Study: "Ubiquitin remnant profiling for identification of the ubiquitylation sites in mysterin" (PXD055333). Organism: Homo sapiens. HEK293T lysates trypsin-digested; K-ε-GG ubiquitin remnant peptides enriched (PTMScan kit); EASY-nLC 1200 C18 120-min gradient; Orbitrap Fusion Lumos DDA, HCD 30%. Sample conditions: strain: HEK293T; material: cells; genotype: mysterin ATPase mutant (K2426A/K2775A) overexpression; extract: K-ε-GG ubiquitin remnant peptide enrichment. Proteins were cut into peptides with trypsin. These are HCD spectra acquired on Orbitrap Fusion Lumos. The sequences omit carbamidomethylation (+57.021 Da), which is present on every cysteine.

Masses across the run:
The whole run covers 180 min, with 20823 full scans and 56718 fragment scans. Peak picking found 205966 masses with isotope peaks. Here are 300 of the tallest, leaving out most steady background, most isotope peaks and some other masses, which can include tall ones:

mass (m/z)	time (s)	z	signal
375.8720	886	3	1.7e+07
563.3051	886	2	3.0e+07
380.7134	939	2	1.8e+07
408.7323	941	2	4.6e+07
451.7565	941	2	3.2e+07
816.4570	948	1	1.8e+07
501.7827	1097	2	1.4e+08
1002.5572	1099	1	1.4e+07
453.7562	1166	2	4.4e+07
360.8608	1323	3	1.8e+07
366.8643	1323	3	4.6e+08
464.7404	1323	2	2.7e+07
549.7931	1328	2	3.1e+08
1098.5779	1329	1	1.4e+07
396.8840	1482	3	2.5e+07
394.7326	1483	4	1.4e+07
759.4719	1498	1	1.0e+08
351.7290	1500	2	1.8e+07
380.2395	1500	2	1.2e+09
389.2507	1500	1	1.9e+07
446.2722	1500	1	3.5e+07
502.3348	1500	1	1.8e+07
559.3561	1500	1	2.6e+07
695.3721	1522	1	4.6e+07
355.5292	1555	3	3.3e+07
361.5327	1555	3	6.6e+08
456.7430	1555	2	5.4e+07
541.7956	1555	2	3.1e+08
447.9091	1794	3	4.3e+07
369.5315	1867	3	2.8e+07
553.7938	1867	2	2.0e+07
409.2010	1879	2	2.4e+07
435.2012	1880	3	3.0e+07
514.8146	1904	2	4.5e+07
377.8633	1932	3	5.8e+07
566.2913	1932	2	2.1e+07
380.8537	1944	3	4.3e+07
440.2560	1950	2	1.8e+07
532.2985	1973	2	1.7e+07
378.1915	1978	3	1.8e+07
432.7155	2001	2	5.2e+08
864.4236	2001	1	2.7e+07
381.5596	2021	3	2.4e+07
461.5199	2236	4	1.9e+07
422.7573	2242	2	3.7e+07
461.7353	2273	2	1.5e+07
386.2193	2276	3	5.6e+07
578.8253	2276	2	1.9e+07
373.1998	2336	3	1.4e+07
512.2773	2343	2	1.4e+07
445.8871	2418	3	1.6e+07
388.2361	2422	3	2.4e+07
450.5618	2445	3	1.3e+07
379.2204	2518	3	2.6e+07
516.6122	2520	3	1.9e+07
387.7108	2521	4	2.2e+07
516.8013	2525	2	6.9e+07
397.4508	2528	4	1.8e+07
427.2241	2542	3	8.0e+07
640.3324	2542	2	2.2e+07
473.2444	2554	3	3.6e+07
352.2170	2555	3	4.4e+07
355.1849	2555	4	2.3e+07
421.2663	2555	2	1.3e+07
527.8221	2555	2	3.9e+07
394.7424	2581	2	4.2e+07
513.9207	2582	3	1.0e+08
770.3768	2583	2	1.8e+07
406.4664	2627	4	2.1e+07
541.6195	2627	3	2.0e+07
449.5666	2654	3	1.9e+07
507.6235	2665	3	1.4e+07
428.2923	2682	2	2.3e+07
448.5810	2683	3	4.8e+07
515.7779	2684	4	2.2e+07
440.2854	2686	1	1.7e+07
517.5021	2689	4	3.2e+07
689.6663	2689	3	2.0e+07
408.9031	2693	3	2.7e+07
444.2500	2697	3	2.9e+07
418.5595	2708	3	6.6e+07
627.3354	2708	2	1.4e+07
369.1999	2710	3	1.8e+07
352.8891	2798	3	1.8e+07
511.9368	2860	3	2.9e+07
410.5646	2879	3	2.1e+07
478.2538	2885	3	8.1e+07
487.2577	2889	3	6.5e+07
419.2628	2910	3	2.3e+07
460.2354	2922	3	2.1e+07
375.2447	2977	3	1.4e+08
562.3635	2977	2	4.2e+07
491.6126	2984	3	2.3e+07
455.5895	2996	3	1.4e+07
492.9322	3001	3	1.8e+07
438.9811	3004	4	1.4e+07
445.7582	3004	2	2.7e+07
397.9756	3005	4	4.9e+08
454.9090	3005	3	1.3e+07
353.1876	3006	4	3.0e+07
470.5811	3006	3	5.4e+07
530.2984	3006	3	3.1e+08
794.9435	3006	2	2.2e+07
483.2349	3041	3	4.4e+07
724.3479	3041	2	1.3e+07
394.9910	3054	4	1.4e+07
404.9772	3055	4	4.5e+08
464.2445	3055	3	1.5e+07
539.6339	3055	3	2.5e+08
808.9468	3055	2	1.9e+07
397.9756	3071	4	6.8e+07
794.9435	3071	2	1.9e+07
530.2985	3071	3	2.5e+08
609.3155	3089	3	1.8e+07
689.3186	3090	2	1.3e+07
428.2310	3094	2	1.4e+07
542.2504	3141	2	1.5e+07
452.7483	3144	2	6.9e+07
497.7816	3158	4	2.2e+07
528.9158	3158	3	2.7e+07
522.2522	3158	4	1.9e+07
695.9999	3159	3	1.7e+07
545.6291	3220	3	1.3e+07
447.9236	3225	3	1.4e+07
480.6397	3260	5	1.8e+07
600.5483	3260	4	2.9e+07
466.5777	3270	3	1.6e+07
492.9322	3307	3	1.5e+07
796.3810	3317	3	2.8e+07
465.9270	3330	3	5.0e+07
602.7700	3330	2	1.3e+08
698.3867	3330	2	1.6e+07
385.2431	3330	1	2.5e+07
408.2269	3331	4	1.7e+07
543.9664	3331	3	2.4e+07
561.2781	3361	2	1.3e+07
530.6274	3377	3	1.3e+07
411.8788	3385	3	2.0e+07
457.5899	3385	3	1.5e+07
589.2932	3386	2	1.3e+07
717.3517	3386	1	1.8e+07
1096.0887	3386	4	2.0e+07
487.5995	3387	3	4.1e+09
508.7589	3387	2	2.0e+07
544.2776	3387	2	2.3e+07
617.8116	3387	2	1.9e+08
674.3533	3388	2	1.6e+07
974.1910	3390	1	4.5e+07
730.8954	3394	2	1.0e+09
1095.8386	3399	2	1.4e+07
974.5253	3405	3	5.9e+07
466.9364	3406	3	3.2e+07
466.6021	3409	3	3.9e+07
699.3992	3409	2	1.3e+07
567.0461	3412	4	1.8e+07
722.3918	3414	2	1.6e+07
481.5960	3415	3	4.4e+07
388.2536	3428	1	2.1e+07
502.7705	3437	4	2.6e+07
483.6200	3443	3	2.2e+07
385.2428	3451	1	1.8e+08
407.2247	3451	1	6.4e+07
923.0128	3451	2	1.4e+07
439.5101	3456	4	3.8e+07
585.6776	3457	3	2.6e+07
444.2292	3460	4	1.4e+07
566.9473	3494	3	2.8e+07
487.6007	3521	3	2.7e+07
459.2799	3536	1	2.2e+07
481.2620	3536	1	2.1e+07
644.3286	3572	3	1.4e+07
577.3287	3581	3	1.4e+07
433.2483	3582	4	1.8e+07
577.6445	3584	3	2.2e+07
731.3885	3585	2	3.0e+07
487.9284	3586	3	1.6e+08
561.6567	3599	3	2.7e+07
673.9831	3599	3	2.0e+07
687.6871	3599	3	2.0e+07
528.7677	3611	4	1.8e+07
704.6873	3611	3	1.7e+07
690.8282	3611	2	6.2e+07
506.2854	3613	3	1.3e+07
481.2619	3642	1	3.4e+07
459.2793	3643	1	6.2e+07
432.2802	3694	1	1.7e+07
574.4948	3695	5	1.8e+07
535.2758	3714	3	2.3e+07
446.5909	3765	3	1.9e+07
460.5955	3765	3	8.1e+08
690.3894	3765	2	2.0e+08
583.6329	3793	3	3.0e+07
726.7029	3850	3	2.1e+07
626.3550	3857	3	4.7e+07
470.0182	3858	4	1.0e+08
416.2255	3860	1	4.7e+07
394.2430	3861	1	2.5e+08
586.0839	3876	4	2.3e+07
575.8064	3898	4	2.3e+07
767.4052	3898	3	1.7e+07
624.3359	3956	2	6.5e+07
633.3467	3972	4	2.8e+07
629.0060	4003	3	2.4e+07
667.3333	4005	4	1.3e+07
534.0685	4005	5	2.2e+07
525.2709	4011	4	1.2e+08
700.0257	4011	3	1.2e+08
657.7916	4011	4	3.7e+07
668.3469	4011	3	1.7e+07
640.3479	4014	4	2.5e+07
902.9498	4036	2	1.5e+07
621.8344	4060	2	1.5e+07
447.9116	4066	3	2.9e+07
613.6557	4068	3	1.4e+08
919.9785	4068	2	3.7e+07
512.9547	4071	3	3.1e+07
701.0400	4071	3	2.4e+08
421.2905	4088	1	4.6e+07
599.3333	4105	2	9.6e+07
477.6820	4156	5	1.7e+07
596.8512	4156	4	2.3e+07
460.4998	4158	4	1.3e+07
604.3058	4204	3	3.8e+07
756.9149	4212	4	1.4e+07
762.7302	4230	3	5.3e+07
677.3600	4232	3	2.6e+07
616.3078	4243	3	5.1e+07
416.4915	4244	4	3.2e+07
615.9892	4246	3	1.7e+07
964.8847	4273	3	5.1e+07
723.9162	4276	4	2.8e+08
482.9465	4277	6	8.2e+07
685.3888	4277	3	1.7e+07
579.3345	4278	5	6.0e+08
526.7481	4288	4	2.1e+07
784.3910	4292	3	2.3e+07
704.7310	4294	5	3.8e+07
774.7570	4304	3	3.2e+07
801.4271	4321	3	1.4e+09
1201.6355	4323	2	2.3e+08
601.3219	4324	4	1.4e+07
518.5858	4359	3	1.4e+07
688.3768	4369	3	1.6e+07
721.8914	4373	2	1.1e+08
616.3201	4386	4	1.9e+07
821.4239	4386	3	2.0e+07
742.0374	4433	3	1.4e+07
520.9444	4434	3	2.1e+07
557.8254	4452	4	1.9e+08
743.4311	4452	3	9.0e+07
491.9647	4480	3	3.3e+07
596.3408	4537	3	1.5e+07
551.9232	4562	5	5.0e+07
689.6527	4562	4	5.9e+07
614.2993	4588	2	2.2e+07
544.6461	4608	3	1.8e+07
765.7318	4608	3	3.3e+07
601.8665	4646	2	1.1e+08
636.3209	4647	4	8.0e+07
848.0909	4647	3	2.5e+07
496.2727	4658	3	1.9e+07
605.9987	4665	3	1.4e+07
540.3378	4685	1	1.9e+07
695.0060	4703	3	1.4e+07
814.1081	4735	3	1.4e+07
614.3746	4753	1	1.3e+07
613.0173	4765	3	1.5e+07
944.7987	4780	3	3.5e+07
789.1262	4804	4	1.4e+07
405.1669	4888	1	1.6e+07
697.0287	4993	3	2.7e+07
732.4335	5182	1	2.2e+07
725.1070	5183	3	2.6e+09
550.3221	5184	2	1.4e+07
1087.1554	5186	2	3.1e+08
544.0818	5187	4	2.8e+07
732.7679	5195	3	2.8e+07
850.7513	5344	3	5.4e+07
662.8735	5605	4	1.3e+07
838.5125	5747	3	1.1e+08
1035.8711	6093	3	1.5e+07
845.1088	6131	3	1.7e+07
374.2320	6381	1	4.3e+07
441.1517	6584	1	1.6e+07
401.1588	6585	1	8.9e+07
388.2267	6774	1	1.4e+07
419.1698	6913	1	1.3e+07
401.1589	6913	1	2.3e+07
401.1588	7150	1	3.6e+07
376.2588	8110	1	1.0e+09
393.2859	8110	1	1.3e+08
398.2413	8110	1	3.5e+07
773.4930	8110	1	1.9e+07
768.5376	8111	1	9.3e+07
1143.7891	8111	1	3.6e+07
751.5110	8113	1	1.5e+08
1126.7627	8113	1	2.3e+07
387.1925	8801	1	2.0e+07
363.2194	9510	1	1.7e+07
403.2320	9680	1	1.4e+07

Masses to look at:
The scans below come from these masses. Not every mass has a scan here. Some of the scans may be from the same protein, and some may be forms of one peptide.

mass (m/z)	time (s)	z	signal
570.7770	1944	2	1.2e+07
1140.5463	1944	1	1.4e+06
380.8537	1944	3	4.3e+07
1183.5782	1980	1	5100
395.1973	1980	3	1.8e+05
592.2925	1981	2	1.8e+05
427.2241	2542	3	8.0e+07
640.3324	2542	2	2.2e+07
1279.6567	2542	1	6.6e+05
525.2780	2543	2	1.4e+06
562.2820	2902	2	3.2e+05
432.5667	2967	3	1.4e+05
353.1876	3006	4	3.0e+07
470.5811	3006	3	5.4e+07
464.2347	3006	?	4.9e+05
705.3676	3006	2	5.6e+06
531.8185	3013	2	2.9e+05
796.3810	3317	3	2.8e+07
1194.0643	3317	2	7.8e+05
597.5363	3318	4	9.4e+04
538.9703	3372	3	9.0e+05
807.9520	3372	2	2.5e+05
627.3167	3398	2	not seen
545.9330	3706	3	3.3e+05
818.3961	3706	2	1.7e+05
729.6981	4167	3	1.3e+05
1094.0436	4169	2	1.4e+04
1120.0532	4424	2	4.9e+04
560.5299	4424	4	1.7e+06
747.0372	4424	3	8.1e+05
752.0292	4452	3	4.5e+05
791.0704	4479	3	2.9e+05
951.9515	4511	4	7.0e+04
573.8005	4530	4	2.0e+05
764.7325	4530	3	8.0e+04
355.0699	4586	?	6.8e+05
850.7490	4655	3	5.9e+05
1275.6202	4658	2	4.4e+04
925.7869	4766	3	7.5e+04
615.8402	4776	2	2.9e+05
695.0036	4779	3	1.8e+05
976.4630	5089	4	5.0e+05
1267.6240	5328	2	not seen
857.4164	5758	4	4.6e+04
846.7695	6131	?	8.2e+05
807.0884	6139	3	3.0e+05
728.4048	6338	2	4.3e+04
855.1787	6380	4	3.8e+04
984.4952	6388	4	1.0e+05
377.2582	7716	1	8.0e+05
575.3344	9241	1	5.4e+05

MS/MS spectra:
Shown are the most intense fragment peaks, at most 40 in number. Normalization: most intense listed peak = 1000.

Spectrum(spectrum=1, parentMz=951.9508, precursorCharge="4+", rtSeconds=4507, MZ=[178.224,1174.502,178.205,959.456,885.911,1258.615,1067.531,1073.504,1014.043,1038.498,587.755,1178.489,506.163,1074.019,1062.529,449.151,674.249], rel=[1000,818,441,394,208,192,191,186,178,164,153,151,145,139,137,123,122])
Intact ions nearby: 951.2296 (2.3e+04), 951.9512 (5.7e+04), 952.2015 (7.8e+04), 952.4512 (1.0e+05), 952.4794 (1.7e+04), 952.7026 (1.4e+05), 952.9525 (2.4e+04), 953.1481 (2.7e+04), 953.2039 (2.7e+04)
Interpretation: CSEEVSPM[+15.9949]QLIK[+114.0429]QNIFGPSQKVPGGEQEDAESR (confidence 60%)
From: E3 ubiquitin-protein ligase RNF213 (RNF213, Q63HN8), if the peptide is right
Annotated peaks: y11 1174.502, y11 2+ 587.755, y17 2+ 885.911, y18 2+ 959.456, y28 3+ 1067.531, b4 506.163, b6-H2O 674.249

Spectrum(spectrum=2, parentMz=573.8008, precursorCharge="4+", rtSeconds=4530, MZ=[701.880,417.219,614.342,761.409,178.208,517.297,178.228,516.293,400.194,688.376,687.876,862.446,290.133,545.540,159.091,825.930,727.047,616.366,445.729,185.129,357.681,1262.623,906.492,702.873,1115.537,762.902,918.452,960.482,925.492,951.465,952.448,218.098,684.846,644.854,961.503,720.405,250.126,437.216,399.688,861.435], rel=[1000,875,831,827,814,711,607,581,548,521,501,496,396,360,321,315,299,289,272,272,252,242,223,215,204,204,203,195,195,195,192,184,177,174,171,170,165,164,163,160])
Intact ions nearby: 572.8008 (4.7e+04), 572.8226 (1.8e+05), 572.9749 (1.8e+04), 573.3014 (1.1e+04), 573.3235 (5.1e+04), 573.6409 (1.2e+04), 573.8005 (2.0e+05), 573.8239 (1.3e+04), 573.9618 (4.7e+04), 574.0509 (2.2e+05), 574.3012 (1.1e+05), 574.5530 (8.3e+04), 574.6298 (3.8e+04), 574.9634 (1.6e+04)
Interpretation: RQDK[+114.0429]EFFGLRDYYSLIK (confidence 90%)
From: E3 ubiquitin-protein ligase RNF213 (RNF213, Q63HN8)
Annotated peaks: y10 2+ 614.342, y11 2+ 687.876, y12 2+ 761.409, y13 2+ 825.930, b3 400.194, b6 918.452, y11 2+ 13C 688.376

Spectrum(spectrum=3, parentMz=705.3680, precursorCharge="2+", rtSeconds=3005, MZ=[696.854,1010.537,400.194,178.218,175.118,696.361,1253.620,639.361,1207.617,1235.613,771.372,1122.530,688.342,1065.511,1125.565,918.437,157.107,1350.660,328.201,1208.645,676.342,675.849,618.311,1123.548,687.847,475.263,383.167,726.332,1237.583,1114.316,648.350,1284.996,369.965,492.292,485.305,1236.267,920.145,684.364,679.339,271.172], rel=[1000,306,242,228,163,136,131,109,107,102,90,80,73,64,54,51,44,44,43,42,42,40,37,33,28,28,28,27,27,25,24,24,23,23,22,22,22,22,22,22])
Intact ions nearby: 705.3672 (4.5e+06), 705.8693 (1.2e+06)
Interpretation: RQDK[+114.0429]EFFGLR (confidence 99%)
From: E3 ubiquitin-protein ligase RNF213 (RNF213, Q63HN8)
Annotated peaks: y1 175.118, y4 492.292, y5 639.361, y7 1010.537, y8 1125.565, y9 1253.620, b3 400.194, b5 771.372, b6 918.437, b7 1065.511, b8 1122.530, b9 1235.613, b9 2+ 618.311, y1-H2O 157.107, y2-NH3 271.172, y3-NH3 328.201, y4-NH3 475.263, b3-NH3 383.167, a9 1207.617, precursor-H2O 2+ 696.361, precursor-NH3 2+ 696.854

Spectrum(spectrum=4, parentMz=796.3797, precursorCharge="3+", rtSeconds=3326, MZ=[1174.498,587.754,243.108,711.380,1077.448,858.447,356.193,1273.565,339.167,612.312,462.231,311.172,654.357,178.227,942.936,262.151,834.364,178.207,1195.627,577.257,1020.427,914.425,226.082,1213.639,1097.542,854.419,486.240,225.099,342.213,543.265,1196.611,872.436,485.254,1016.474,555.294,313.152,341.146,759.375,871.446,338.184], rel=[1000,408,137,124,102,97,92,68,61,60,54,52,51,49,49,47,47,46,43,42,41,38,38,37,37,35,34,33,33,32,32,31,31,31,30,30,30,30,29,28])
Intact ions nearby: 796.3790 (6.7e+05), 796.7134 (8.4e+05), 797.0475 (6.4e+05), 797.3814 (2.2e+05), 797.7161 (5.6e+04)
Interpretation: QNIFGPSQK[+114.0429]VPGGEQEDAESR (confidence 99%)
From: E3 ubiquitin-protein ligase RNF213 (RNF213, Q63HN8)
Annotated peaks: y2 262.151, y4 462.231, y5 577.257, y7 834.364, y9 1020.427, y10 1077.448, y11 1174.498, y11 2+ 587.754, y12 1273.565, y16 2+ 914.425, y17 2+ 942.936, y18 2+ 1016.474, b2 243.108, b3 356.193, b8 872.436, b10 1213.639, b2-H2O 225.099, b2-NH3 226.082, b3-H2O 338.184, b3-NH3 339.167, b4-H2O 485.254, b4-NH3 486.240, b5-NH3 543.265, b8-H2O 854.419, b9-NH3 1097.542, b10-H2O 1195.627, b10-NH3 1196.611, internal VPGG 311.172, internal PSQ 313.152, internal PGGE 341.146, internal K[+114.0429]V 342.213, internal PSQK[+114.0429] 555.294, internal PSQK[+114.0429]V 654.357

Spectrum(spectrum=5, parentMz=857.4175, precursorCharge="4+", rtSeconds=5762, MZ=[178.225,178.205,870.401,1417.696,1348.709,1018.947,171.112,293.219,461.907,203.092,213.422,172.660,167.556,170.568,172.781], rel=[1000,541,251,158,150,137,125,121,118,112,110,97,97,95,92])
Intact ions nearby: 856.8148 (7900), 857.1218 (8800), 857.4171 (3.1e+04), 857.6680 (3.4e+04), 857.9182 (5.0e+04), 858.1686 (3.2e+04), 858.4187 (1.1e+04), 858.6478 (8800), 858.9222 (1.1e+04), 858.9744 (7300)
Interpretation: GICSSDILVQDRVQGYFASFAK[+114.0429]AYETVCK (confidence 60%)
From: E3 ubiquitin-protein ligase RNF213 (RNF213, Q63HN8), if the peptide is right
Annotated peaks: y7 870.401, y11 1417.696, b2 171.112

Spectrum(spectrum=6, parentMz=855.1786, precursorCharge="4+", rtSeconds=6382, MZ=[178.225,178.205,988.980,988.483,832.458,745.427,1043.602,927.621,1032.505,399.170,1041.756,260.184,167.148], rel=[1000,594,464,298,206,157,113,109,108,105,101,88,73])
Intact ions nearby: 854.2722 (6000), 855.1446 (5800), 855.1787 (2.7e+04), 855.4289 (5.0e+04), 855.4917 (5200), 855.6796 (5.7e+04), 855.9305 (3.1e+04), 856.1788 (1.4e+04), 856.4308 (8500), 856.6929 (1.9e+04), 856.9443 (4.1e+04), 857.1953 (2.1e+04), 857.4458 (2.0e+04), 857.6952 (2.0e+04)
Interpretation: DDIQALDIFLANLPEAK[+114.0429]CSEEVSPM[+15.9949]QLIK (confidence 60%)
From: E3 ubiquitin-protein ligase RNF213 (RNF213, Q63HN8), if the peptide is right
Annotated peaks: y6 745.427, y7 832.458, y16 2+ 988.483, y16 2+ 13C 988.980

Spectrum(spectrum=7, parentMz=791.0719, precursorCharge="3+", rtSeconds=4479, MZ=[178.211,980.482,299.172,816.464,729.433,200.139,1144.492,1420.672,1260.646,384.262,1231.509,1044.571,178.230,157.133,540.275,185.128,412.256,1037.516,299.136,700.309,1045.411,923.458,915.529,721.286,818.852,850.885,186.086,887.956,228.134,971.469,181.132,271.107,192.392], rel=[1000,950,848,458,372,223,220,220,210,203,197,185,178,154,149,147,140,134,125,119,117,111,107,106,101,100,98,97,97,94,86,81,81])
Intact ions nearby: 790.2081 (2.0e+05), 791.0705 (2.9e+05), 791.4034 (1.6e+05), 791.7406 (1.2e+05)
Interpretation: LANLPEAK[+114.0429]CSEEVSPMQLIK (confidence 90%)
From: E3 ubiquitin-protein ligase RNF213 (RNF213, Q63HN8)
Annotated peaks: y6 729.433, y7 816.464, y8 915.529, y9 1044.571, y11 1260.646, y12 1420.672, y16 2+ 980.482, b2 185.128, b3 299.172, b4 412.256, y16-H2O 2+ 971.469, a2 157.133, a4 384.262, internal AN 186.086, internal NL-CO 200.139, internal NL 228.134, internal PEAK[+114.0429] 540.275, internal PEAK[+114.0429]C 700.309

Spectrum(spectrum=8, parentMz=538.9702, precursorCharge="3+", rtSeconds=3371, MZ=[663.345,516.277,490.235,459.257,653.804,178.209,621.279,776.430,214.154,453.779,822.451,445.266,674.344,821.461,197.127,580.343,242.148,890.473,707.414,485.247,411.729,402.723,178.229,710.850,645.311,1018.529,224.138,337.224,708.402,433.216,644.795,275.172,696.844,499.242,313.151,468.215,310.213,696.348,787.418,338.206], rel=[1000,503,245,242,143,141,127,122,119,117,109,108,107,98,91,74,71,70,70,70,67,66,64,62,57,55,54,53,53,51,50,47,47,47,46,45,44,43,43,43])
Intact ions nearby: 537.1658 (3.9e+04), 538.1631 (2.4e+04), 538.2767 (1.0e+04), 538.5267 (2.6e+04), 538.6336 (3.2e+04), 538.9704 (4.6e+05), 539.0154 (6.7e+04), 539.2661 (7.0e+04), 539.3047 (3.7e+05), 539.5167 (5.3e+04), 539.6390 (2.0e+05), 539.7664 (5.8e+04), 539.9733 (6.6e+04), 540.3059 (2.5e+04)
Interpretation: QLIK[+114.0429]QNIFGPSQK (confidence 99%)
From: E3 ubiquitin-protein ligase RNF213 (RNF213, Q63HN8)
Annotated peaks: y2 275.172, y4 459.257, y5 516.277, y6 663.345, y7 776.430, y8 890.473, y9 1018.529, b2 242.148, b2-H2O 224.138, b3-H2O 337.224, b3-NH3 338.206, b4-NH3 580.343, b5-H2O 707.414, b5-NH3 708.402, b6-H2O 821.461, b6-NH3 822.451, b6-NH3 2+ 411.729, a2 214.154, internal PSQ 313.151, internal K[+114.0429]QN 485.247

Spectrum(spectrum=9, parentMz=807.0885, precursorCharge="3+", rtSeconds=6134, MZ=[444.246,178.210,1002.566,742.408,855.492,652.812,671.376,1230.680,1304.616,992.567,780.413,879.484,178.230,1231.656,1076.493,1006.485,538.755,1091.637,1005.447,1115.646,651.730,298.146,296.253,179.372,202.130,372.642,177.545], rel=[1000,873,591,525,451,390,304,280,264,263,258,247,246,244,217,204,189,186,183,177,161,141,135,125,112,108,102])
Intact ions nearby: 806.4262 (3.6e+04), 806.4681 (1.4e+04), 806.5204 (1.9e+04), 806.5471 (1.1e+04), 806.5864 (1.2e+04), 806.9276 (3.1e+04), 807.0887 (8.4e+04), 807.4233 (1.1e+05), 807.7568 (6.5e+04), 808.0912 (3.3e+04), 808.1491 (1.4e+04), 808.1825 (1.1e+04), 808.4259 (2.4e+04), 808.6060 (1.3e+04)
Interpretation: NFSGKDDIQALDIFLANLPEAK (confidence 90%)
From: E3 ubiquitin-protein ligase RNF213 (RNF213, Q63HN8)
Annotated peaks: y4 444.246, y6 671.376, y7 742.408, y8 855.492, y9 1002.566, y10 1115.646, y11 1230.680, b9 1005.447, b10 1076.493, b10 2+ 538.755, b12 1304.616, b12 2+ 652.812

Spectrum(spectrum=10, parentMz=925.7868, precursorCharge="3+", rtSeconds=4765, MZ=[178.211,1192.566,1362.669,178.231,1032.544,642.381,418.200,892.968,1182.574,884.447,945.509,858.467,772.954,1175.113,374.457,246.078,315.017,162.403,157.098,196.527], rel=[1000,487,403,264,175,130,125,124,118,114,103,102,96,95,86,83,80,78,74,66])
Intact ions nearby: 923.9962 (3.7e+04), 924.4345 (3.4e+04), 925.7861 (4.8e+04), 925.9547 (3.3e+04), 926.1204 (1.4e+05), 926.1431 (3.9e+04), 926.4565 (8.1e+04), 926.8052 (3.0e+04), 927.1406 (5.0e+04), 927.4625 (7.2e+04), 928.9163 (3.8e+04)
Interpretation: SPNETELIESAK[+114.0429]GICSSDILVQDR (confidence 90%)
From: E3 ubiquitin-protein ligase RNF213 (RNF213, Q63HN8)
Annotated peaks: y3 418.200, y7 858.467, y8 945.509, y9 1032.544, y10 1192.566, y12 1362.669, b8 884.447, a2 157.098

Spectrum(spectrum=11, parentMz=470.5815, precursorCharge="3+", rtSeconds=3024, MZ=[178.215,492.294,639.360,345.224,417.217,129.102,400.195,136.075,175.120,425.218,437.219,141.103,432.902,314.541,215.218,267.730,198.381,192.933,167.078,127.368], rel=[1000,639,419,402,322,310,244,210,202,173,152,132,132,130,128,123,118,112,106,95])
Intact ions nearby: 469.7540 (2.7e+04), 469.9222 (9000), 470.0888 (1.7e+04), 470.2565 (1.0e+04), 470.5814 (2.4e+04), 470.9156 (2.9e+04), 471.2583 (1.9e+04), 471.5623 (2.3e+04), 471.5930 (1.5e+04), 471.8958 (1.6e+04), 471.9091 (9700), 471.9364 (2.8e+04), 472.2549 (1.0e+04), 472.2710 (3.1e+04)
The same neutral mass as scan 3, in a different charge state and at about the same time. Shared peaks include that scan's b3, y1, y4 and y5.
Interpretation: RQDK[+114.0429]EFFGLR (confidence 99%)
From: E3 ubiquitin-protein ligase RNF213 (RNF213, Q63HN8)
Annotated peaks: y1 175.120, y3 345.224, y4 492.294, y5 639.360, b3 400.195

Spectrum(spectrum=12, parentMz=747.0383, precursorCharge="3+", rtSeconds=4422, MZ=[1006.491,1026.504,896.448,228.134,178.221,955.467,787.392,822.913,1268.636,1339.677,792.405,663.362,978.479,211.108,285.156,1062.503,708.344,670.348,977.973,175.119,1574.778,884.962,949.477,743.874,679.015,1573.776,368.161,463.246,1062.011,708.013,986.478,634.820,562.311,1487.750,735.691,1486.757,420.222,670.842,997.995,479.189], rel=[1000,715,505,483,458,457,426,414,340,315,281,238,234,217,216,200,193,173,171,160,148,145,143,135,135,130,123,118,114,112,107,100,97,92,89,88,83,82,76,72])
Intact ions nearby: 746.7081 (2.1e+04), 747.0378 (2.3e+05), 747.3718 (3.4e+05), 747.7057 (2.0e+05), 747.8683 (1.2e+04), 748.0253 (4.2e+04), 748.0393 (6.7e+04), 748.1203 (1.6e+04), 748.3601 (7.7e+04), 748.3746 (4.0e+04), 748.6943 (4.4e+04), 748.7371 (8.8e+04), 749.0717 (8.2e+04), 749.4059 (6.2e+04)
Interpretation: VQGYFASFAK[+114.0429]AYETVCKR (confidence 99%)
From: E3 ubiquitin-protein ligase RNF213 (RNF213, Q63HN8)
Annotated peaks: y1 175.119, y3 463.246, y4 562.311, y5 663.362, y6 792.405, y7 955.467, y8 1026.504, y9 1268.636, y9 2+ 634.820, y10 1339.677, y10 2+ 670.348, y11 1486.757, y11 2+ 743.874, y12 1573.776, y12 2+ 787.392, y13 2+ 822.913, y14 2+ 896.448, y15 2+ 977.973, y16 2+ 1006.491, b2 228.134, b3 285.156, y17-NH3 2+ 1062.011, b2-NH3 211.108, internal GYF 368.161, y15 2+ 13C 978.479, y17-NH3 2+ 13C 1062.503, y11 13C 1487.750, y12 13C 1574.778

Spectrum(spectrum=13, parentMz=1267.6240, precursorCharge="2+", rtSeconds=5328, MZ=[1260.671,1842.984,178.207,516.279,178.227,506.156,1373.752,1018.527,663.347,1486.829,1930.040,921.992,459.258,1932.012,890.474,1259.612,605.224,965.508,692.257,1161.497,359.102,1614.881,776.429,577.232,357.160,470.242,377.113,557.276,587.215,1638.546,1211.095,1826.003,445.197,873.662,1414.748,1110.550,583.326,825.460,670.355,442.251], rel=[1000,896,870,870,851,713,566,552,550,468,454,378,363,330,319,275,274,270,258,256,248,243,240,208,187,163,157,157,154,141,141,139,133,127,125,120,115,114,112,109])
Relative to scan 8, this peptide measures about 919.34 Da heavier. Recurring here: scan 8's y4, y5, y6, y7, y8 and y9. Moved by the same mass: that scan's b2 to 1161.497 (b10 here).
Interpretation: CSEEVSPMQLIK[+114.0429]QNIFGPSQK (confidence 99%)
From: E3 ubiquitin-protein ligase RNF213 (RNF213, Q63HN8)
Annotated peaks: y4 459.258, y5 516.279, y6 663.347, y7 776.429, y8 890.474, y9 1018.527, y10 1260.671, y11 1373.752, y12 1486.829, y13 1614.881, y15 1842.984, y15 2+ 921.992, y16 1930.040, y16 2+ 965.508, b3 377.113, b4 506.156, b5 605.224, b6 692.257, b10 1161.497, b3-H2O 359.102, b5-H2O 587.215, a5 577.232, internal PMQ 357.160, internal PMQL 470.242, internal PMQLI 583.326, internal PMQLIK[+114.0429] 825.460

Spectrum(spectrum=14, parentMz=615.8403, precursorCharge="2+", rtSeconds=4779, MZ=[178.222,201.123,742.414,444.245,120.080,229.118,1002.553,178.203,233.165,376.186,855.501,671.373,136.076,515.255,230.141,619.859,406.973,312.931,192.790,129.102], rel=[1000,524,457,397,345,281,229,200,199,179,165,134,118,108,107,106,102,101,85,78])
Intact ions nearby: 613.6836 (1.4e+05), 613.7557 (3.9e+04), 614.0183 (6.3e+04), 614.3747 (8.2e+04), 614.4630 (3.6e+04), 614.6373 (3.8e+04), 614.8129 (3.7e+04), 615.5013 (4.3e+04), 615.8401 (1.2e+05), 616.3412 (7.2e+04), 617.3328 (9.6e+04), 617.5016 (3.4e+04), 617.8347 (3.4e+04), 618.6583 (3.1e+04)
Compared with scan 9, this peptide measures about 1188.58 Da lighter. The peaks in common include that scan's y4, y6, y7, y8 and y9.
Interpretation: DIFLANLPEAK (confidence 99%)
From: E3 ubiquitin-protein ligase RNF213 (RNF213, Q63HN8)
Annotated peaks: y4 444.245, y6 671.373, y7 742.414, y8 855.501, y9 1002.553, b2 229.118, b3 376.186, y1-H2O 129.102, a2 201.123, imm F 120.080

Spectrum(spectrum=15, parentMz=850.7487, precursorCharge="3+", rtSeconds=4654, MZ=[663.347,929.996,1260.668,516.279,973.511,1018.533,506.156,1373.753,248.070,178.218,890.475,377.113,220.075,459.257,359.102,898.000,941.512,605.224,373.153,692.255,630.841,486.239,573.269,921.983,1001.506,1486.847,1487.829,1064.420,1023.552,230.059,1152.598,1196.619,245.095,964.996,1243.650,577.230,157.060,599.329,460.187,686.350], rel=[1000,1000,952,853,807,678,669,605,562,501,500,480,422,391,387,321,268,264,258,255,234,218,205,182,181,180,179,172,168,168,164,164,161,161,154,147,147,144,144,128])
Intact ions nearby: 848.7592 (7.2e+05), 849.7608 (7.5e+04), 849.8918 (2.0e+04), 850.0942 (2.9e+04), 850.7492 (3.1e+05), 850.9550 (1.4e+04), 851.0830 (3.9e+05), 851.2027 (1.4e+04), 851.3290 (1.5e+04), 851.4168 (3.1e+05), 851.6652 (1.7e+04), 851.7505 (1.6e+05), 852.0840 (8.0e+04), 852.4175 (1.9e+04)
Against scan 13, the neutral mass is about 15.99 Da heavier. Shared peaks include that scan's y4, y5, y6, y8, y9, y10, y11 and y12. Shifted by that mass, divided by the ion's charge: scan 13's y15 2+ to 929.996, y16 2+ to 973.511.
Interpretation: CSEEVSPM[+15.9949]QLIK[+114.0429]QNIFGPSQK (confidence 99%)
From: E3 ubiquitin-protein ligase RNF213 (RNF213, Q63HN8)
Annotated peaks: y4 459.257, y5 516.279, y6 663.347, y8 890.475, y9 1018.533, y10 1260.668, y10 2+ 630.841, y11 1373.753, y12 1486.847, y15 2+ 929.996, y16 2+ 973.511, b2 248.070, b3 377.113, b4 506.156, b5 605.224, b6 692.255, y9-NH3 1001.506, y10-NH3 1243.650, y15-CH4SO 2+ 898.000, y16-CH4SO 2+ 941.512, y16-NH3 2+ 964.996, b2-H2O 230.059, b3-H2O 359.102, a2 220.075, a5 577.230, internal PM[+15.9949] 245.095, internal PM[+15.9949]Q 373.153, internal SPM[+15.9949]Q 460.187, internal PM[+15.9949]QL 486.239

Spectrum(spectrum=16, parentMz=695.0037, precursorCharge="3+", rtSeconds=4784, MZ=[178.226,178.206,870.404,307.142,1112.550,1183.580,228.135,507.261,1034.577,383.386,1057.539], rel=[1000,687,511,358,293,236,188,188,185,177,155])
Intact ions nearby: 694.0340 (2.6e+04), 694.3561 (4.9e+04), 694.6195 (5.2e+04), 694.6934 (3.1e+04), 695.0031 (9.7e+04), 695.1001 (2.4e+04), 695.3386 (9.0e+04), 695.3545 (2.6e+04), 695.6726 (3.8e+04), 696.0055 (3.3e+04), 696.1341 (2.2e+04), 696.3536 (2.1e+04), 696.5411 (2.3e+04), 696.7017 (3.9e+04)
Relative to scan 12, this peptide measures about 156.10 Da lighter. Recurring here: that scan's b2. Shifted by that mass: that scan's y3 to 307.142 (y2 here), y5 to 507.261 (y4 here), y8 to 870.404 (y7 here), y9 to 1112.550 (y8 here), y10 to 1183.580 (y9 here).
Interpretation: VQGYFASFAK[+114.0429]AYETVCK (confidence 90%)
From: E3 ubiquitin-protein ligase RNF213 (RNF213, Q63HN8)
Annotated peaks: y2 307.142, y4 507.261, y7 870.404, y8 1112.550, y9 1183.580, b2 228.135

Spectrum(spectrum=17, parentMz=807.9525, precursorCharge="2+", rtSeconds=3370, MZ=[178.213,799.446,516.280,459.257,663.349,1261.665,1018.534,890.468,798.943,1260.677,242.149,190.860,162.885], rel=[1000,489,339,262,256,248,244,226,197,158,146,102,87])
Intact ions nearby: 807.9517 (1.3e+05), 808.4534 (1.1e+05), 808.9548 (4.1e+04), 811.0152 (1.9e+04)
Same neutral mass as scan 8, in a different charge state and at about the same time. The peaks in common include scan 8's b2, y4, y5, y6, y8 and y9.
Interpretation: QLIK[+114.0429]QNIFGPSQK (confidence 99%)
From: E3 ubiquitin-protein ligase RNF213 (RNF213, Q63HN8)
Annotated peaks: y4 459.257, y5 516.280, y6 663.349, y8 890.468, y9 1018.534, y10 1260.677, b2 242.149, precursor-H2O 2+ 798.943, precursor-NH3 2+ 799.446

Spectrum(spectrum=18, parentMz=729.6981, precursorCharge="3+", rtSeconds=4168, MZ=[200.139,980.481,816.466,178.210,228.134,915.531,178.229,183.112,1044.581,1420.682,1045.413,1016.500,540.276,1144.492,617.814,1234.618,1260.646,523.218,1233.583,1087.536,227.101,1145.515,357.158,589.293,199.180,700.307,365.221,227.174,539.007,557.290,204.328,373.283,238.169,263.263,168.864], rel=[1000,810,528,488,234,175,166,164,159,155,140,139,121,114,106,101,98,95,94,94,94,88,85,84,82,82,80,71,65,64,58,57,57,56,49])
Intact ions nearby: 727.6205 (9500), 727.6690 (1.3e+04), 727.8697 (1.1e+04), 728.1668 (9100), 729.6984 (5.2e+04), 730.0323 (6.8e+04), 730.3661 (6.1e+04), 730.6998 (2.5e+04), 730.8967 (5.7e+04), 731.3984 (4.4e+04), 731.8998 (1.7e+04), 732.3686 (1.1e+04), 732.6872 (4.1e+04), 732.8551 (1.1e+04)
Relative to scan 7, this peptide measures about 184.12 Da lighter. The peaks in common include that scan's y7, y8, y9, y11, y12 and y16 2+. Moved by the same mass: that scan's b4 to 228.134 (b2 here).
Interpretation: NLPEAK[+114.0429]CSEEVSPMQLIK (confidence 90%)
From: E3 ubiquitin-protein ligase RNF213 (RNF213, Q63HN8)
Annotated peaks: y3 373.283, y6 2+ 365.221, y7 816.466, y8 915.531, y9 1044.581, y11 1260.646, y12 1420.682, y16 2+ 980.481, b2 228.134, a2 200.139, internal LI-CO 199.180, internal LI 227.174, internal PMQ 357.158, internal PEAK[+114.0429] 540.276, internal PEAK[+114.0429]C 700.307

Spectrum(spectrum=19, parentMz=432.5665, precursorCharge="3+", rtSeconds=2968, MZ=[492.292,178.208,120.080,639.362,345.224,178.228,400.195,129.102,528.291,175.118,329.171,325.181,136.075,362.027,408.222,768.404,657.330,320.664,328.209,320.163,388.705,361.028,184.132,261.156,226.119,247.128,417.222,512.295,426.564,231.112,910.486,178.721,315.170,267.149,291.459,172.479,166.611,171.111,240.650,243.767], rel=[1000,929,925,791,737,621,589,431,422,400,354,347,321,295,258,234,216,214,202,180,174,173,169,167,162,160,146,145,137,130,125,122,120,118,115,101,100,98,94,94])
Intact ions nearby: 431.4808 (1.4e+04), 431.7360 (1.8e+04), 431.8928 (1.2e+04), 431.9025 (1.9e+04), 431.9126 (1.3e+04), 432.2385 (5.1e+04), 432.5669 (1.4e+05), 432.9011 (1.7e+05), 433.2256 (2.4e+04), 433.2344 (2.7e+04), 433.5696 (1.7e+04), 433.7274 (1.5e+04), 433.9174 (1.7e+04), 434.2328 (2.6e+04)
Compared with scan 3, the neutral mass is about 114.04 Da lighter. The peaks in common include scan 3's b3, y1, y4 and y5. Shifted by that mass: that scan's b5 to 657.330.
Interpretation: RQDKEFFGLR (confidence 99%)
From: E3 ubiquitin-protein ligase RNF213 (RNF213, Q63HN8)
Annotated peaks: y1 175.118, y3 345.224, y4 492.292, y5 639.362, y6 768.404, b3 400.195, b4 528.291, b5 657.330, b5 2+ 329.171, b5-H2O 2+ 320.163, precursor-H2O 3+ 426.564, internal GL 171.111, imm F 120.080

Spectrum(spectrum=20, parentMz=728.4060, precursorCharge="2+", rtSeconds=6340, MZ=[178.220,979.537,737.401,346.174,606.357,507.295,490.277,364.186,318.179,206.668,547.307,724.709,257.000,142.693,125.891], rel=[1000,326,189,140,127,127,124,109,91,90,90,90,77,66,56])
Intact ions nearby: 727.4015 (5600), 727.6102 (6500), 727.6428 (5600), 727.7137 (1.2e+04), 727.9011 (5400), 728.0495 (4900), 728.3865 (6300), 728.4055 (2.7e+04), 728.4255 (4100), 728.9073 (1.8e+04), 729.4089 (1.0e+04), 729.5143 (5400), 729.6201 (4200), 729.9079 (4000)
Interpretation: YSLIK[+114.0429]MVFAAAK (confidence 90%)
From: E3 ubiquitin-protein ligase RNF213 (RNF213, Q63HN8)
Annotated peaks: y5 507.295, y6 606.357, y7 737.401, y8 979.537, y8 2+ 490.277, b3 364.186, b3-H2O 346.174, internal VFA 318.179

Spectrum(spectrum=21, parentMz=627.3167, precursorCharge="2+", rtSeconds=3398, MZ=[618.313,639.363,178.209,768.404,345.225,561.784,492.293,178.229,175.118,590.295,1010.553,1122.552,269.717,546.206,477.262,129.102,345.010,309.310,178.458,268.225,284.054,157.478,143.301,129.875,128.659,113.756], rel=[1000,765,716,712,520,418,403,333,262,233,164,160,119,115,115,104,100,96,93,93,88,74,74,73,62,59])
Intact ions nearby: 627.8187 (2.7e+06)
Against scan 3, the neutral mass is about 156.10 Da lighter. Shared peaks include that scan's y1, y4 and y5.
Interpretation: QDK[+114.0429]EFFGLR (confidence 99%)
From: E3 ubiquitin-protein ligase RNF213 (RNF213, Q63HN8)
Annotated peaks: y1 175.118, y3 345.225, y4 492.293, y5 639.363, y6 768.404, precursor-H2O 2+ 618.313

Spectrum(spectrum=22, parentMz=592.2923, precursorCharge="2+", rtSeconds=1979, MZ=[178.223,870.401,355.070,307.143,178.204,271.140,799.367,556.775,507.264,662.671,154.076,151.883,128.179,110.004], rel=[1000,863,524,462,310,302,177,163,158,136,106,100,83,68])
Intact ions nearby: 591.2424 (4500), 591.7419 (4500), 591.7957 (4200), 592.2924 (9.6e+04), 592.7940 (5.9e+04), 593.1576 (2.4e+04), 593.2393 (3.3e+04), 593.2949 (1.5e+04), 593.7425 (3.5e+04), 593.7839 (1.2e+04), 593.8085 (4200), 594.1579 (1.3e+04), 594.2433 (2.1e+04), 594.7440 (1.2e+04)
Against scan 16, the neutral mass is about 899.42 Da lighter. Recurring here: scan 16's y2, y4 and y7.
Interpretation: AK[+114.0429]AYETVCK (confidence 99%)
From: E3 ubiquitin-protein ligase RNF213 (RNF213, Q63HN8)
Annotated peaks: y2 307.143, y4 507.264, y6 799.367, y7 870.401, y8 2+ 556.775

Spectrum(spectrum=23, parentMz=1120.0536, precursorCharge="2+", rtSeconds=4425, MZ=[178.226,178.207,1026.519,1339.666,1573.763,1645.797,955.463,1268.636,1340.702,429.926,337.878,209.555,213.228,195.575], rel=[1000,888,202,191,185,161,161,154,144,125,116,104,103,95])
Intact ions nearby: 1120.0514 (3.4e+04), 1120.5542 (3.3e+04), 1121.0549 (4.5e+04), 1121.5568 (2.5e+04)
Same neutral mass as scan 12, in a different charge state and at about the same time. Shared peaks include that scan's y7, y8, y9, y10 and y12.
Interpretation: VQGYFASFAK[+114.0429]AYETVCKR (confidence 85%)
From: E3 ubiquitin-protein ligase RNF213 (RNF213, Q63HN8)
Annotated peaks: y7 955.463, y8 1026.519, y9 1268.636, y10 1339.666, y12 1573.763

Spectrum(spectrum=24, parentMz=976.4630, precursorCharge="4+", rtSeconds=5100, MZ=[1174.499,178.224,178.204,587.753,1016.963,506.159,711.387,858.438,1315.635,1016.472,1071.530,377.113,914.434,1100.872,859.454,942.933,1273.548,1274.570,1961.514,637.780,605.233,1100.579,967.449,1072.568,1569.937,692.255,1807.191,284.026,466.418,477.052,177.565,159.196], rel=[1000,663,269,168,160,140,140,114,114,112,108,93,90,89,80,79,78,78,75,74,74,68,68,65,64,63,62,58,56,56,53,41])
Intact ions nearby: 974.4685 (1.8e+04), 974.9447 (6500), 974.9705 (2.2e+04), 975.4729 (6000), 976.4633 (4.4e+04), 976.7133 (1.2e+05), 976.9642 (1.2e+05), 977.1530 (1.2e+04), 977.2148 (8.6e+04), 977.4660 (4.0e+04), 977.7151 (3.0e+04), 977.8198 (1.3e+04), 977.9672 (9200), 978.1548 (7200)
Interpretation: CSEEVSPMQLIK[+114.0429]QNIFGPSQK[+114.0429]VPGGEQEDAESR (confidence 35%)
From: E3 ubiquitin-protein ligase RNF213 (RNF213, Q63HN8), if the peptide is right
Annotated peaks: y11 1174.499, y11 2+ 587.753, y12 1273.548, y16 2+ 914.434, y17 2+ 942.933, y18 2+ 1016.472, b3 377.113, b4 506.159, b5 605.233, b6 692.255, b11 1274.570, b21 2+ 1315.635

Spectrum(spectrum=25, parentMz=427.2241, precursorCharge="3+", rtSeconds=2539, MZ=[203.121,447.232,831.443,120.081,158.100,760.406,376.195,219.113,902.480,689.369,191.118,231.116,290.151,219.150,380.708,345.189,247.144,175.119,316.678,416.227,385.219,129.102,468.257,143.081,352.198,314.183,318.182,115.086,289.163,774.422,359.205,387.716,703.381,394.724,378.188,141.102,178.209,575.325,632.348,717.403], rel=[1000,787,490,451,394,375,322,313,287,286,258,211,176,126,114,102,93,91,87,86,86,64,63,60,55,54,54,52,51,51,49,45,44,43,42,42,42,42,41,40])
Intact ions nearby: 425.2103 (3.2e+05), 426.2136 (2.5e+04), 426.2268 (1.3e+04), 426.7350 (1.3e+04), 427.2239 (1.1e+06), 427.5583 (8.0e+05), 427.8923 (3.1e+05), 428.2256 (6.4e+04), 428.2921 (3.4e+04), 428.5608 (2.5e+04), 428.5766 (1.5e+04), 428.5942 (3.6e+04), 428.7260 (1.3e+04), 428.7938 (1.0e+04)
Interpretation: MVFAAAK[+114.0429]ASNR (confidence 99%)
From: E3 ubiquitin-protein ligase RNF213 (RNF213, Q63HN8)
Annotated peaks: y1 175.119, y2 289.163, y3 376.195, y4 447.232, y5 689.369, y5 2+ 345.189, y6 760.406, y6 2+ 380.708, y7 831.443, y7 2+ 416.227, y8 902.480, b2 231.116, b3 378.188, a2 203.121, internal AA-CO 115.086, internal AA 143.081, internal FA-CO 191.118, internal FA 219.113, internal VF-CO 219.150, internal VF 247.144, internal FAA 290.151, internal AK[+114.0429] 314.183, internal VFA 318.182, internal AAK[+114.0429] 385.219, imm F 120.081

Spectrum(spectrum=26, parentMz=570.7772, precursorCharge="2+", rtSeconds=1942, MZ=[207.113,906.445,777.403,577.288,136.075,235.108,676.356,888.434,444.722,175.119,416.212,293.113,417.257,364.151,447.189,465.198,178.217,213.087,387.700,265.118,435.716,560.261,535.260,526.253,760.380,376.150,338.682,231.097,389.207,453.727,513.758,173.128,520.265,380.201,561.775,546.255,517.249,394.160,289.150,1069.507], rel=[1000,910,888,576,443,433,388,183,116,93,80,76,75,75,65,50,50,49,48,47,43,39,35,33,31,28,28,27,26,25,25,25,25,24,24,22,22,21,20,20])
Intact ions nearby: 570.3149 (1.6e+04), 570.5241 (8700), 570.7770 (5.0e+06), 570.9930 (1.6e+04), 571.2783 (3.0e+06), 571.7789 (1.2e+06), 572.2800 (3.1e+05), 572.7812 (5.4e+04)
Interpretation: AYETVCK[+114.0429]R (confidence 99%)
From: E3 ubiquitin-protein ligase RNF213 (RNF213, Q63HN8)
Annotated peaks: y1 175.119, y2 417.257, y3 577.288, y4 676.356, y4 2+ 338.682, y5 777.403, y5 2+ 389.207, y6 906.445, y6 2+ 453.727, y7 1069.507, y7 2+ 535.260, b2 235.108, b3 364.151, b4 465.198, y3-NH3 560.261, y5-NH3 760.380, y5-H2O 2+ 380.201, y6-H2O 888.434, y6-H2O 2+ 444.722, y7-H2O 2+ 526.253, b4-H2O 447.189, b5-H2O 546.255, a2 207.113, precursor-H2O 2+ 561.775, internal ET-H2O 213.087, internal ET 231.097, internal YE-CO 265.118, internal YE 293.113, internal YET-H2O 376.150, internal YET 394.160, imm Y 136.075

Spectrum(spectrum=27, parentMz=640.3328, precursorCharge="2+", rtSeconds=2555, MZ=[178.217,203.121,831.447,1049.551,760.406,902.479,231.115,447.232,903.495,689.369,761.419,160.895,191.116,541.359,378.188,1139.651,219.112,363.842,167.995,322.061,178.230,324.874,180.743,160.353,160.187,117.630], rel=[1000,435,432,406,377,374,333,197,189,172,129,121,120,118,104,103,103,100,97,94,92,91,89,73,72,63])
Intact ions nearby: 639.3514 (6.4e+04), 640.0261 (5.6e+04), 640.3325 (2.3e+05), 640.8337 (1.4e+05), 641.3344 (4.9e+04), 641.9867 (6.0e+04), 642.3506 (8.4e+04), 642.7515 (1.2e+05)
Same neutral mass as scan 25, in a different charge state and at about the same time. Shared peaks include scan 25's b2, b3, y4, y5, y6, y7 and y8.
Interpretation: MVFAAAK[+114.0429]ASNR (confidence 99%)
From: E3 ubiquitin-protein ligase RNF213 (RNF213, Q63HN8)
Annotated peaks: y4 447.232, y5 689.369, y6 760.406, y7 831.447, y8 902.479, y9 1049.551, b2 231.115, b3 378.188, a2 203.121, internal FA-CO 191.116, internal FA 219.112

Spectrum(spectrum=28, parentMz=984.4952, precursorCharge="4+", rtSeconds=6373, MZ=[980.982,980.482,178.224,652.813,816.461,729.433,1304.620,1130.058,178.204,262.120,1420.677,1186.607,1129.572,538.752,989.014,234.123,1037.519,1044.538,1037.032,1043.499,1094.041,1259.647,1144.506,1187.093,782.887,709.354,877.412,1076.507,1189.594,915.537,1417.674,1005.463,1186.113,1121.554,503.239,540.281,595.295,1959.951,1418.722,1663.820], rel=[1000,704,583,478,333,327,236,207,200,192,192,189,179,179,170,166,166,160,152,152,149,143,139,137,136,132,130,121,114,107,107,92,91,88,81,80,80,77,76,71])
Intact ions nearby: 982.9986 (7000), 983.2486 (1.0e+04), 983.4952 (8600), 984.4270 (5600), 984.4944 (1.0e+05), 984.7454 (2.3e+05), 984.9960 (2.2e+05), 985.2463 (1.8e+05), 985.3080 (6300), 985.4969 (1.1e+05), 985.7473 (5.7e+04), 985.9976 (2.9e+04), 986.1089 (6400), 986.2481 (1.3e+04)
Compared with scan 7, this peptide measures about 1563.76 Da heavier. Recurring here: that scan's y6, y7, y8, y12 and y16 2+.
Interpretation: NFSGKDDIQALDIFLANLPEAK[+114.0429]CSEEVSPMQLIK (confidence 90%)
From: E3 ubiquitin-protein ligase RNF213 (RNF213, Q63HN8)
Annotated peaks: y6 729.433, y7 816.461, y8 915.537, y12 1420.677, y16 1959.951, y16 2+ 980.482, y18 2+ 1094.041, y19 2+ 1129.572, y20 2+ 1186.113, y21 2+ 1259.647, b2 262.120, b8 877.412, b9 1005.463, b9 2+ 503.239, b10 1076.507, b10 2+ 538.752, b11 1189.594, b11 2+ 595.295, b12 1304.620, b12 2+ 652.813, b13 1417.674, b13 2+ 709.354, b14 2+ 782.887, b19 2+ 1037.032, a2 234.123, internal PEAK[+114.0429] 540.281, y16 2+ 13C 980.982, y20 2+ 13C 1186.607

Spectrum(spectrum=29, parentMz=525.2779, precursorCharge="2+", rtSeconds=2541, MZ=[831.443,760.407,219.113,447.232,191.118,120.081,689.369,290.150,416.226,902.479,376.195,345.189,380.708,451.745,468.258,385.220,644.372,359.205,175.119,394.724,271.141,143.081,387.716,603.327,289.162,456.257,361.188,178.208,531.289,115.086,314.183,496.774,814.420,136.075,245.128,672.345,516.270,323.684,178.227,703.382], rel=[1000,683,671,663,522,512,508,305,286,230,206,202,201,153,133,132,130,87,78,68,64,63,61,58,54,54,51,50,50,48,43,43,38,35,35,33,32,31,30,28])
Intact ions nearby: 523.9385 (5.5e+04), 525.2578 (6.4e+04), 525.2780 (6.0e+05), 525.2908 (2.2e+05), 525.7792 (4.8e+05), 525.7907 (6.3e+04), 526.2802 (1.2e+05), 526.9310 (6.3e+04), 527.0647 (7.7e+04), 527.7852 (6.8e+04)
Relative to scan 25, the neutral mass is about 230.11 Da lighter. The two peak together, so the shorter may have broken off the longer in the ion source. Recurring here: that scan's y4, y5, y5 2+, y6, y6 2+, y7, y7 2+ and y8.
Interpretation: FAAAK[+114.0429]ASNR (confidence 99%)
From: E3 ubiquitin-protein ligase RNF213 (RNF213, Q63HN8)
Annotated peaks: y1 175.119, y2 289.162, y3 376.195, y4 447.232, y5 689.369, y5 2+ 345.189, y6 760.407, y6 2+ 380.708, y7 831.443, y7 2+ 416.226, y8 902.479, y8 2+ 451.745, b2 219.113, b3 290.150, b4 361.188, b5 603.327, y5-NH3 672.345, y7-NH3 814.420, a2 191.118, precursor-H2O 2+ 516.270, internal AA-CO 115.086, internal AA 143.081, internal AK[+114.0429] 314.183, internal AAK[+114.0429] 385.220, internal AAAK[+114.0429] 456.257, imm F 120.081

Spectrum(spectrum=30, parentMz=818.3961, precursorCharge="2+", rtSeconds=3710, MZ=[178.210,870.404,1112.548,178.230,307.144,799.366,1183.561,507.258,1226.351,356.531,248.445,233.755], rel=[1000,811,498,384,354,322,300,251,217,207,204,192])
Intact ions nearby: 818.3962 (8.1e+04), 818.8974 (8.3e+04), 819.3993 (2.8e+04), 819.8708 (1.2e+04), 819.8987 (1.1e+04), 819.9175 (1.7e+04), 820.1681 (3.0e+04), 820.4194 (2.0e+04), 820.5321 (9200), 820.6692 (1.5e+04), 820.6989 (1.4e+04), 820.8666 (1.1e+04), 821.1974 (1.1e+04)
Compared with scan 16, the neutral mass is about 447.21 Da lighter. Recurring here: scan 16's y2, y4, y7, y8 and y9.
Interpretation: FASFAK[+114.0429]AYETVCK (confidence 99%)
From: E3 ubiquitin-protein ligase RNF213 (RNF213, Q63HN8)
Annotated peaks: y2 307.144, y4 507.258, y6 799.366, y7 870.404, y8 1112.548, y9 1183.561

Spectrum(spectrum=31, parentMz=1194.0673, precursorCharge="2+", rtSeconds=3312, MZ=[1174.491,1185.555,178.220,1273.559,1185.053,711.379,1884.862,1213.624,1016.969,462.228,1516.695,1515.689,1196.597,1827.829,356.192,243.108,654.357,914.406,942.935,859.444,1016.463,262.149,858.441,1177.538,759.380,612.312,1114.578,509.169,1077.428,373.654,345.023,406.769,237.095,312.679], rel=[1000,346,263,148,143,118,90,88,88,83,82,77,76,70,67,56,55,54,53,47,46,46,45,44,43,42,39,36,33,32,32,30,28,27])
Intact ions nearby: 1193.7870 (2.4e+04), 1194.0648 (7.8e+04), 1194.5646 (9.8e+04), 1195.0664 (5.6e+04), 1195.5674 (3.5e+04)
Same neutral mass as scan 4, at another charge and at about the same time. Shared peaks include that scan's b10, y2, y4, y10, y11, y12, y17 2+ and y18 2+.
Interpretation: QNIFGPSQK[+114.0429]VPGGEQEDAESR (confidence 99%)
From: E3 ubiquitin-protein ligase RNF213 (RNF213, Q63HN8)
Annotated peaks: y2 262.149, y4 462.228, y10 1077.428, y11 1174.491, y12 1273.559, y13 1515.689, y16 1827.829, y17 1884.862, y17 2+ 942.935, y18 2+ 1016.463, b2 243.108, b3 356.192, b10 1213.624, b10-NH3 1196.597, precursor-H2O 2+ 1185.053, precursor-NH3 2+ 1185.555, internal PSQK[+114.0429]V 654.357, y18 2+ 13C 1016.969, y13 13C 1516.695

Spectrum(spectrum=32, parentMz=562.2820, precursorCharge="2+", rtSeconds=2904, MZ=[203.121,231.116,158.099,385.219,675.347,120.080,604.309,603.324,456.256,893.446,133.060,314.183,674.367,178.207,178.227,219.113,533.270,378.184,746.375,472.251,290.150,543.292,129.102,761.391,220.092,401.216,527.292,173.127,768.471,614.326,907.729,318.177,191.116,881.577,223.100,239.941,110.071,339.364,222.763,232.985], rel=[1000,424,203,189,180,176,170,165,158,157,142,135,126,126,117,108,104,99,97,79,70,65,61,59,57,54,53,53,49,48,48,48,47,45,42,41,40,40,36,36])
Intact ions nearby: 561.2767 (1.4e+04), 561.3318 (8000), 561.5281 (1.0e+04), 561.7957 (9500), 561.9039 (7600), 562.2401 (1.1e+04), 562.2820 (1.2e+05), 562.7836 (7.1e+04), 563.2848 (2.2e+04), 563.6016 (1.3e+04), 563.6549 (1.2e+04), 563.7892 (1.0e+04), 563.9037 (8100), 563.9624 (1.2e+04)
Relative to scan 25, this peptide measures about 156.10 Da lighter. Recurring here: that scan's b2 and b3. Shifted by that mass: that scan's y2 to 133.060 (y1 here), y3 to 220.092 (y2 here), y5 to 533.270 (y4 here), y6 to 604.309 (y5 here), y7 to 675.347 (y6 here).
Interpretation: MVFAAAK[+114.0429]ASN (confidence 99%)
From: E3 ubiquitin-protein ligase RNF213 (RNF213, Q63HN8)
Annotated peaks: y1 133.060, y2 220.092, y4 533.270, y5 604.309, y6 675.347, y7 746.375, y8 893.446, b2 231.116, b3 378.184, a2 203.121, internal FA-CO 191.116, internal FA 219.113, internal FAA 290.150, internal AK[+114.0429] 314.183, internal AAK[+114.0429] 385.219, internal K[+114.0429]AS 401.216, internal AAAK[+114.0429] 456.256, internal AK[+114.0429]AS 472.251, imm F 120.080

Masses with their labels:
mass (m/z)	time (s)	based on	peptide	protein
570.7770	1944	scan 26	AYETVCK[+114.0429]R	RNF213
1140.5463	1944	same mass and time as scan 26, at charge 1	AYETVCK[+114.0429]R	RNF213
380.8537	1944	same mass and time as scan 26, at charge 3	AYETVCK[+114.0429]R	RNF213
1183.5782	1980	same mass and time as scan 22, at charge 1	AK[+114.0429]AYETVCK	RNF213
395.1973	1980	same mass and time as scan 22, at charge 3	AK[+114.0429]AYETVCK	RNF213
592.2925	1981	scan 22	AK[+114.0429]AYETVCK	RNF213
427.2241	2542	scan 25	MVFAAAK[+114.0429]ASNR	RNF213
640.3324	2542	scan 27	MVFAAAK[+114.0429]ASNR	RNF213
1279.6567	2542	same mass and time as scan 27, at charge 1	MVFAAAK[+114.0429]ASNR	RNF213
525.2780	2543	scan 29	FAAAK[+114.0429]ASNR	RNF213
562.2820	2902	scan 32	MVFAAAK[+114.0429]ASN	RNF213
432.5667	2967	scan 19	RQDKEFFGLR	RNF213
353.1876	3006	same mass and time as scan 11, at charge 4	RQDK[+114.0429]EFFGLR	RNF213
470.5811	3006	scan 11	RQDK[+114.0429]EFFGLR	RNF213
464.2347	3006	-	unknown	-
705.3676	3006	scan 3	RQDK[+114.0429]EFFGLR	RNF213
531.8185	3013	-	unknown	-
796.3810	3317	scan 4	QNIFGPSQK[+114.0429]VPGGEQEDAESR	RNF213
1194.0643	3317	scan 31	QNIFGPSQK[+114.0429]VPGGEQEDAESR	RNF213
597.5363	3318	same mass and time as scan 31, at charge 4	QNIFGPSQK[+114.0429]VPGGEQEDAESR	RNF213
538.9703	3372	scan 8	QLIK[+114.0429]QNIFGPSQK	RNF213
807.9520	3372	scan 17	QLIK[+114.0429]QNIFGPSQK	RNF213
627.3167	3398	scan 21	QDK[+114.0429]EFFGLR	RNF213
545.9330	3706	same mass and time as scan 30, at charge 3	FASFAK[+114.0429]AYETVCK	RNF213
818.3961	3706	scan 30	FASFAK[+114.0429]AYETVCK	RNF213
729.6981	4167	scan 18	NLPEAK[+114.0429]CSEEVSPMQLIK	RNF213
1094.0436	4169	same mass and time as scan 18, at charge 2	NLPEAK[+114.0429]CSEEVSPMQLIK	RNF213
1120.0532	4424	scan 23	VQGYFASFAK[+114.0429]AYETVCKR	RNF213
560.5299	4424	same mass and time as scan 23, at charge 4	VQGYFASFAK[+114.0429]AYETVCKR	RNF213
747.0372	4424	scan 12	VQGYFASFAK[+114.0429]AYETVCKR	RNF213
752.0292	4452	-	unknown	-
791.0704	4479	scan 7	LANLPEAK[+114.0429]CSEEVSPMQLIK	RNF213
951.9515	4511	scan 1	CSEEVSPM[+15.9949]QLIK[+114.0429]QNIFGPSQKVPGGEQEDAESR (uncertain)	RNF213, if the peptide is right
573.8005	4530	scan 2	RQDK[+114.0429]EFFGLRDYYSLIK	RNF213
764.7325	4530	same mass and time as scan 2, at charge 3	RQDK[+114.0429]EFFGLRDYYSLIK	RNF213
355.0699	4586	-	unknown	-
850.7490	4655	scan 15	CSEEVSPM[+15.9949]QLIK[+114.0429]QNIFGPSQK	RNF213
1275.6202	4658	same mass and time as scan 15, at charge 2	CSEEVSPM[+15.9949]QLIK[+114.0429]QNIFGPSQK	RNF213
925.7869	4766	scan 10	SPNETELIESAK[+114.0429]GICSSDILVQDR	RNF213
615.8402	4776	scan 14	DIFLANLPEAK	RNF213
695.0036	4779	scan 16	VQGYFASFAK[+114.0429]AYETVCK	RNF213
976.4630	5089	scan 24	CSEEVSPMQLIK[+114.0429]QNIFGPSQK[+114.0429]VPGGEQEDAESR (only a guess)	RNF213, if the peptide is right
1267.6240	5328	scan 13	CSEEVSPMQLIK[+114.0429]QNIFGPSQK	RNF213
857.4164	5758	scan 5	GICSSDILVQDRVQGYFASFAK[+114.0429]AYETVCK (uncertain)	RNF213, if the peptide is right
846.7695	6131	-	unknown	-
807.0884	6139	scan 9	NFSGKDDIQALDIFLANLPEAK	RNF213
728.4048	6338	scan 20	YSLIK[+114.0429]MVFAAAK	RNF213
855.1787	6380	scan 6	DDIQALDIFLANLPEAK[+114.0429]CSEEVSPM[+15.9949]QLIK (uncertain)	RNF213, if the peptide is right
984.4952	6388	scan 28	NFSGKDDIQALDIFLANLPEAK[+114.0429]CSEEVSPMQLIK	RNF213
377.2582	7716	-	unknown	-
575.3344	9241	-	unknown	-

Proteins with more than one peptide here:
- Scans 2, 3, 4, 7, 8, 9, 10, 11, 12, 13, 14, 15, 16, 17, 18, 19, 20, 21, 22, 23, 25, 26, 27, 28, 29, 30, 31 and 32: 21 peptides of E3 ubiquitin-protein ligase RNF213 (RNF213, Q63HN8). These scans cover residues 2904-2972 and 2986-3040 of its 5207 residues. Scans 1, 5, 6 and 24 may belong here too.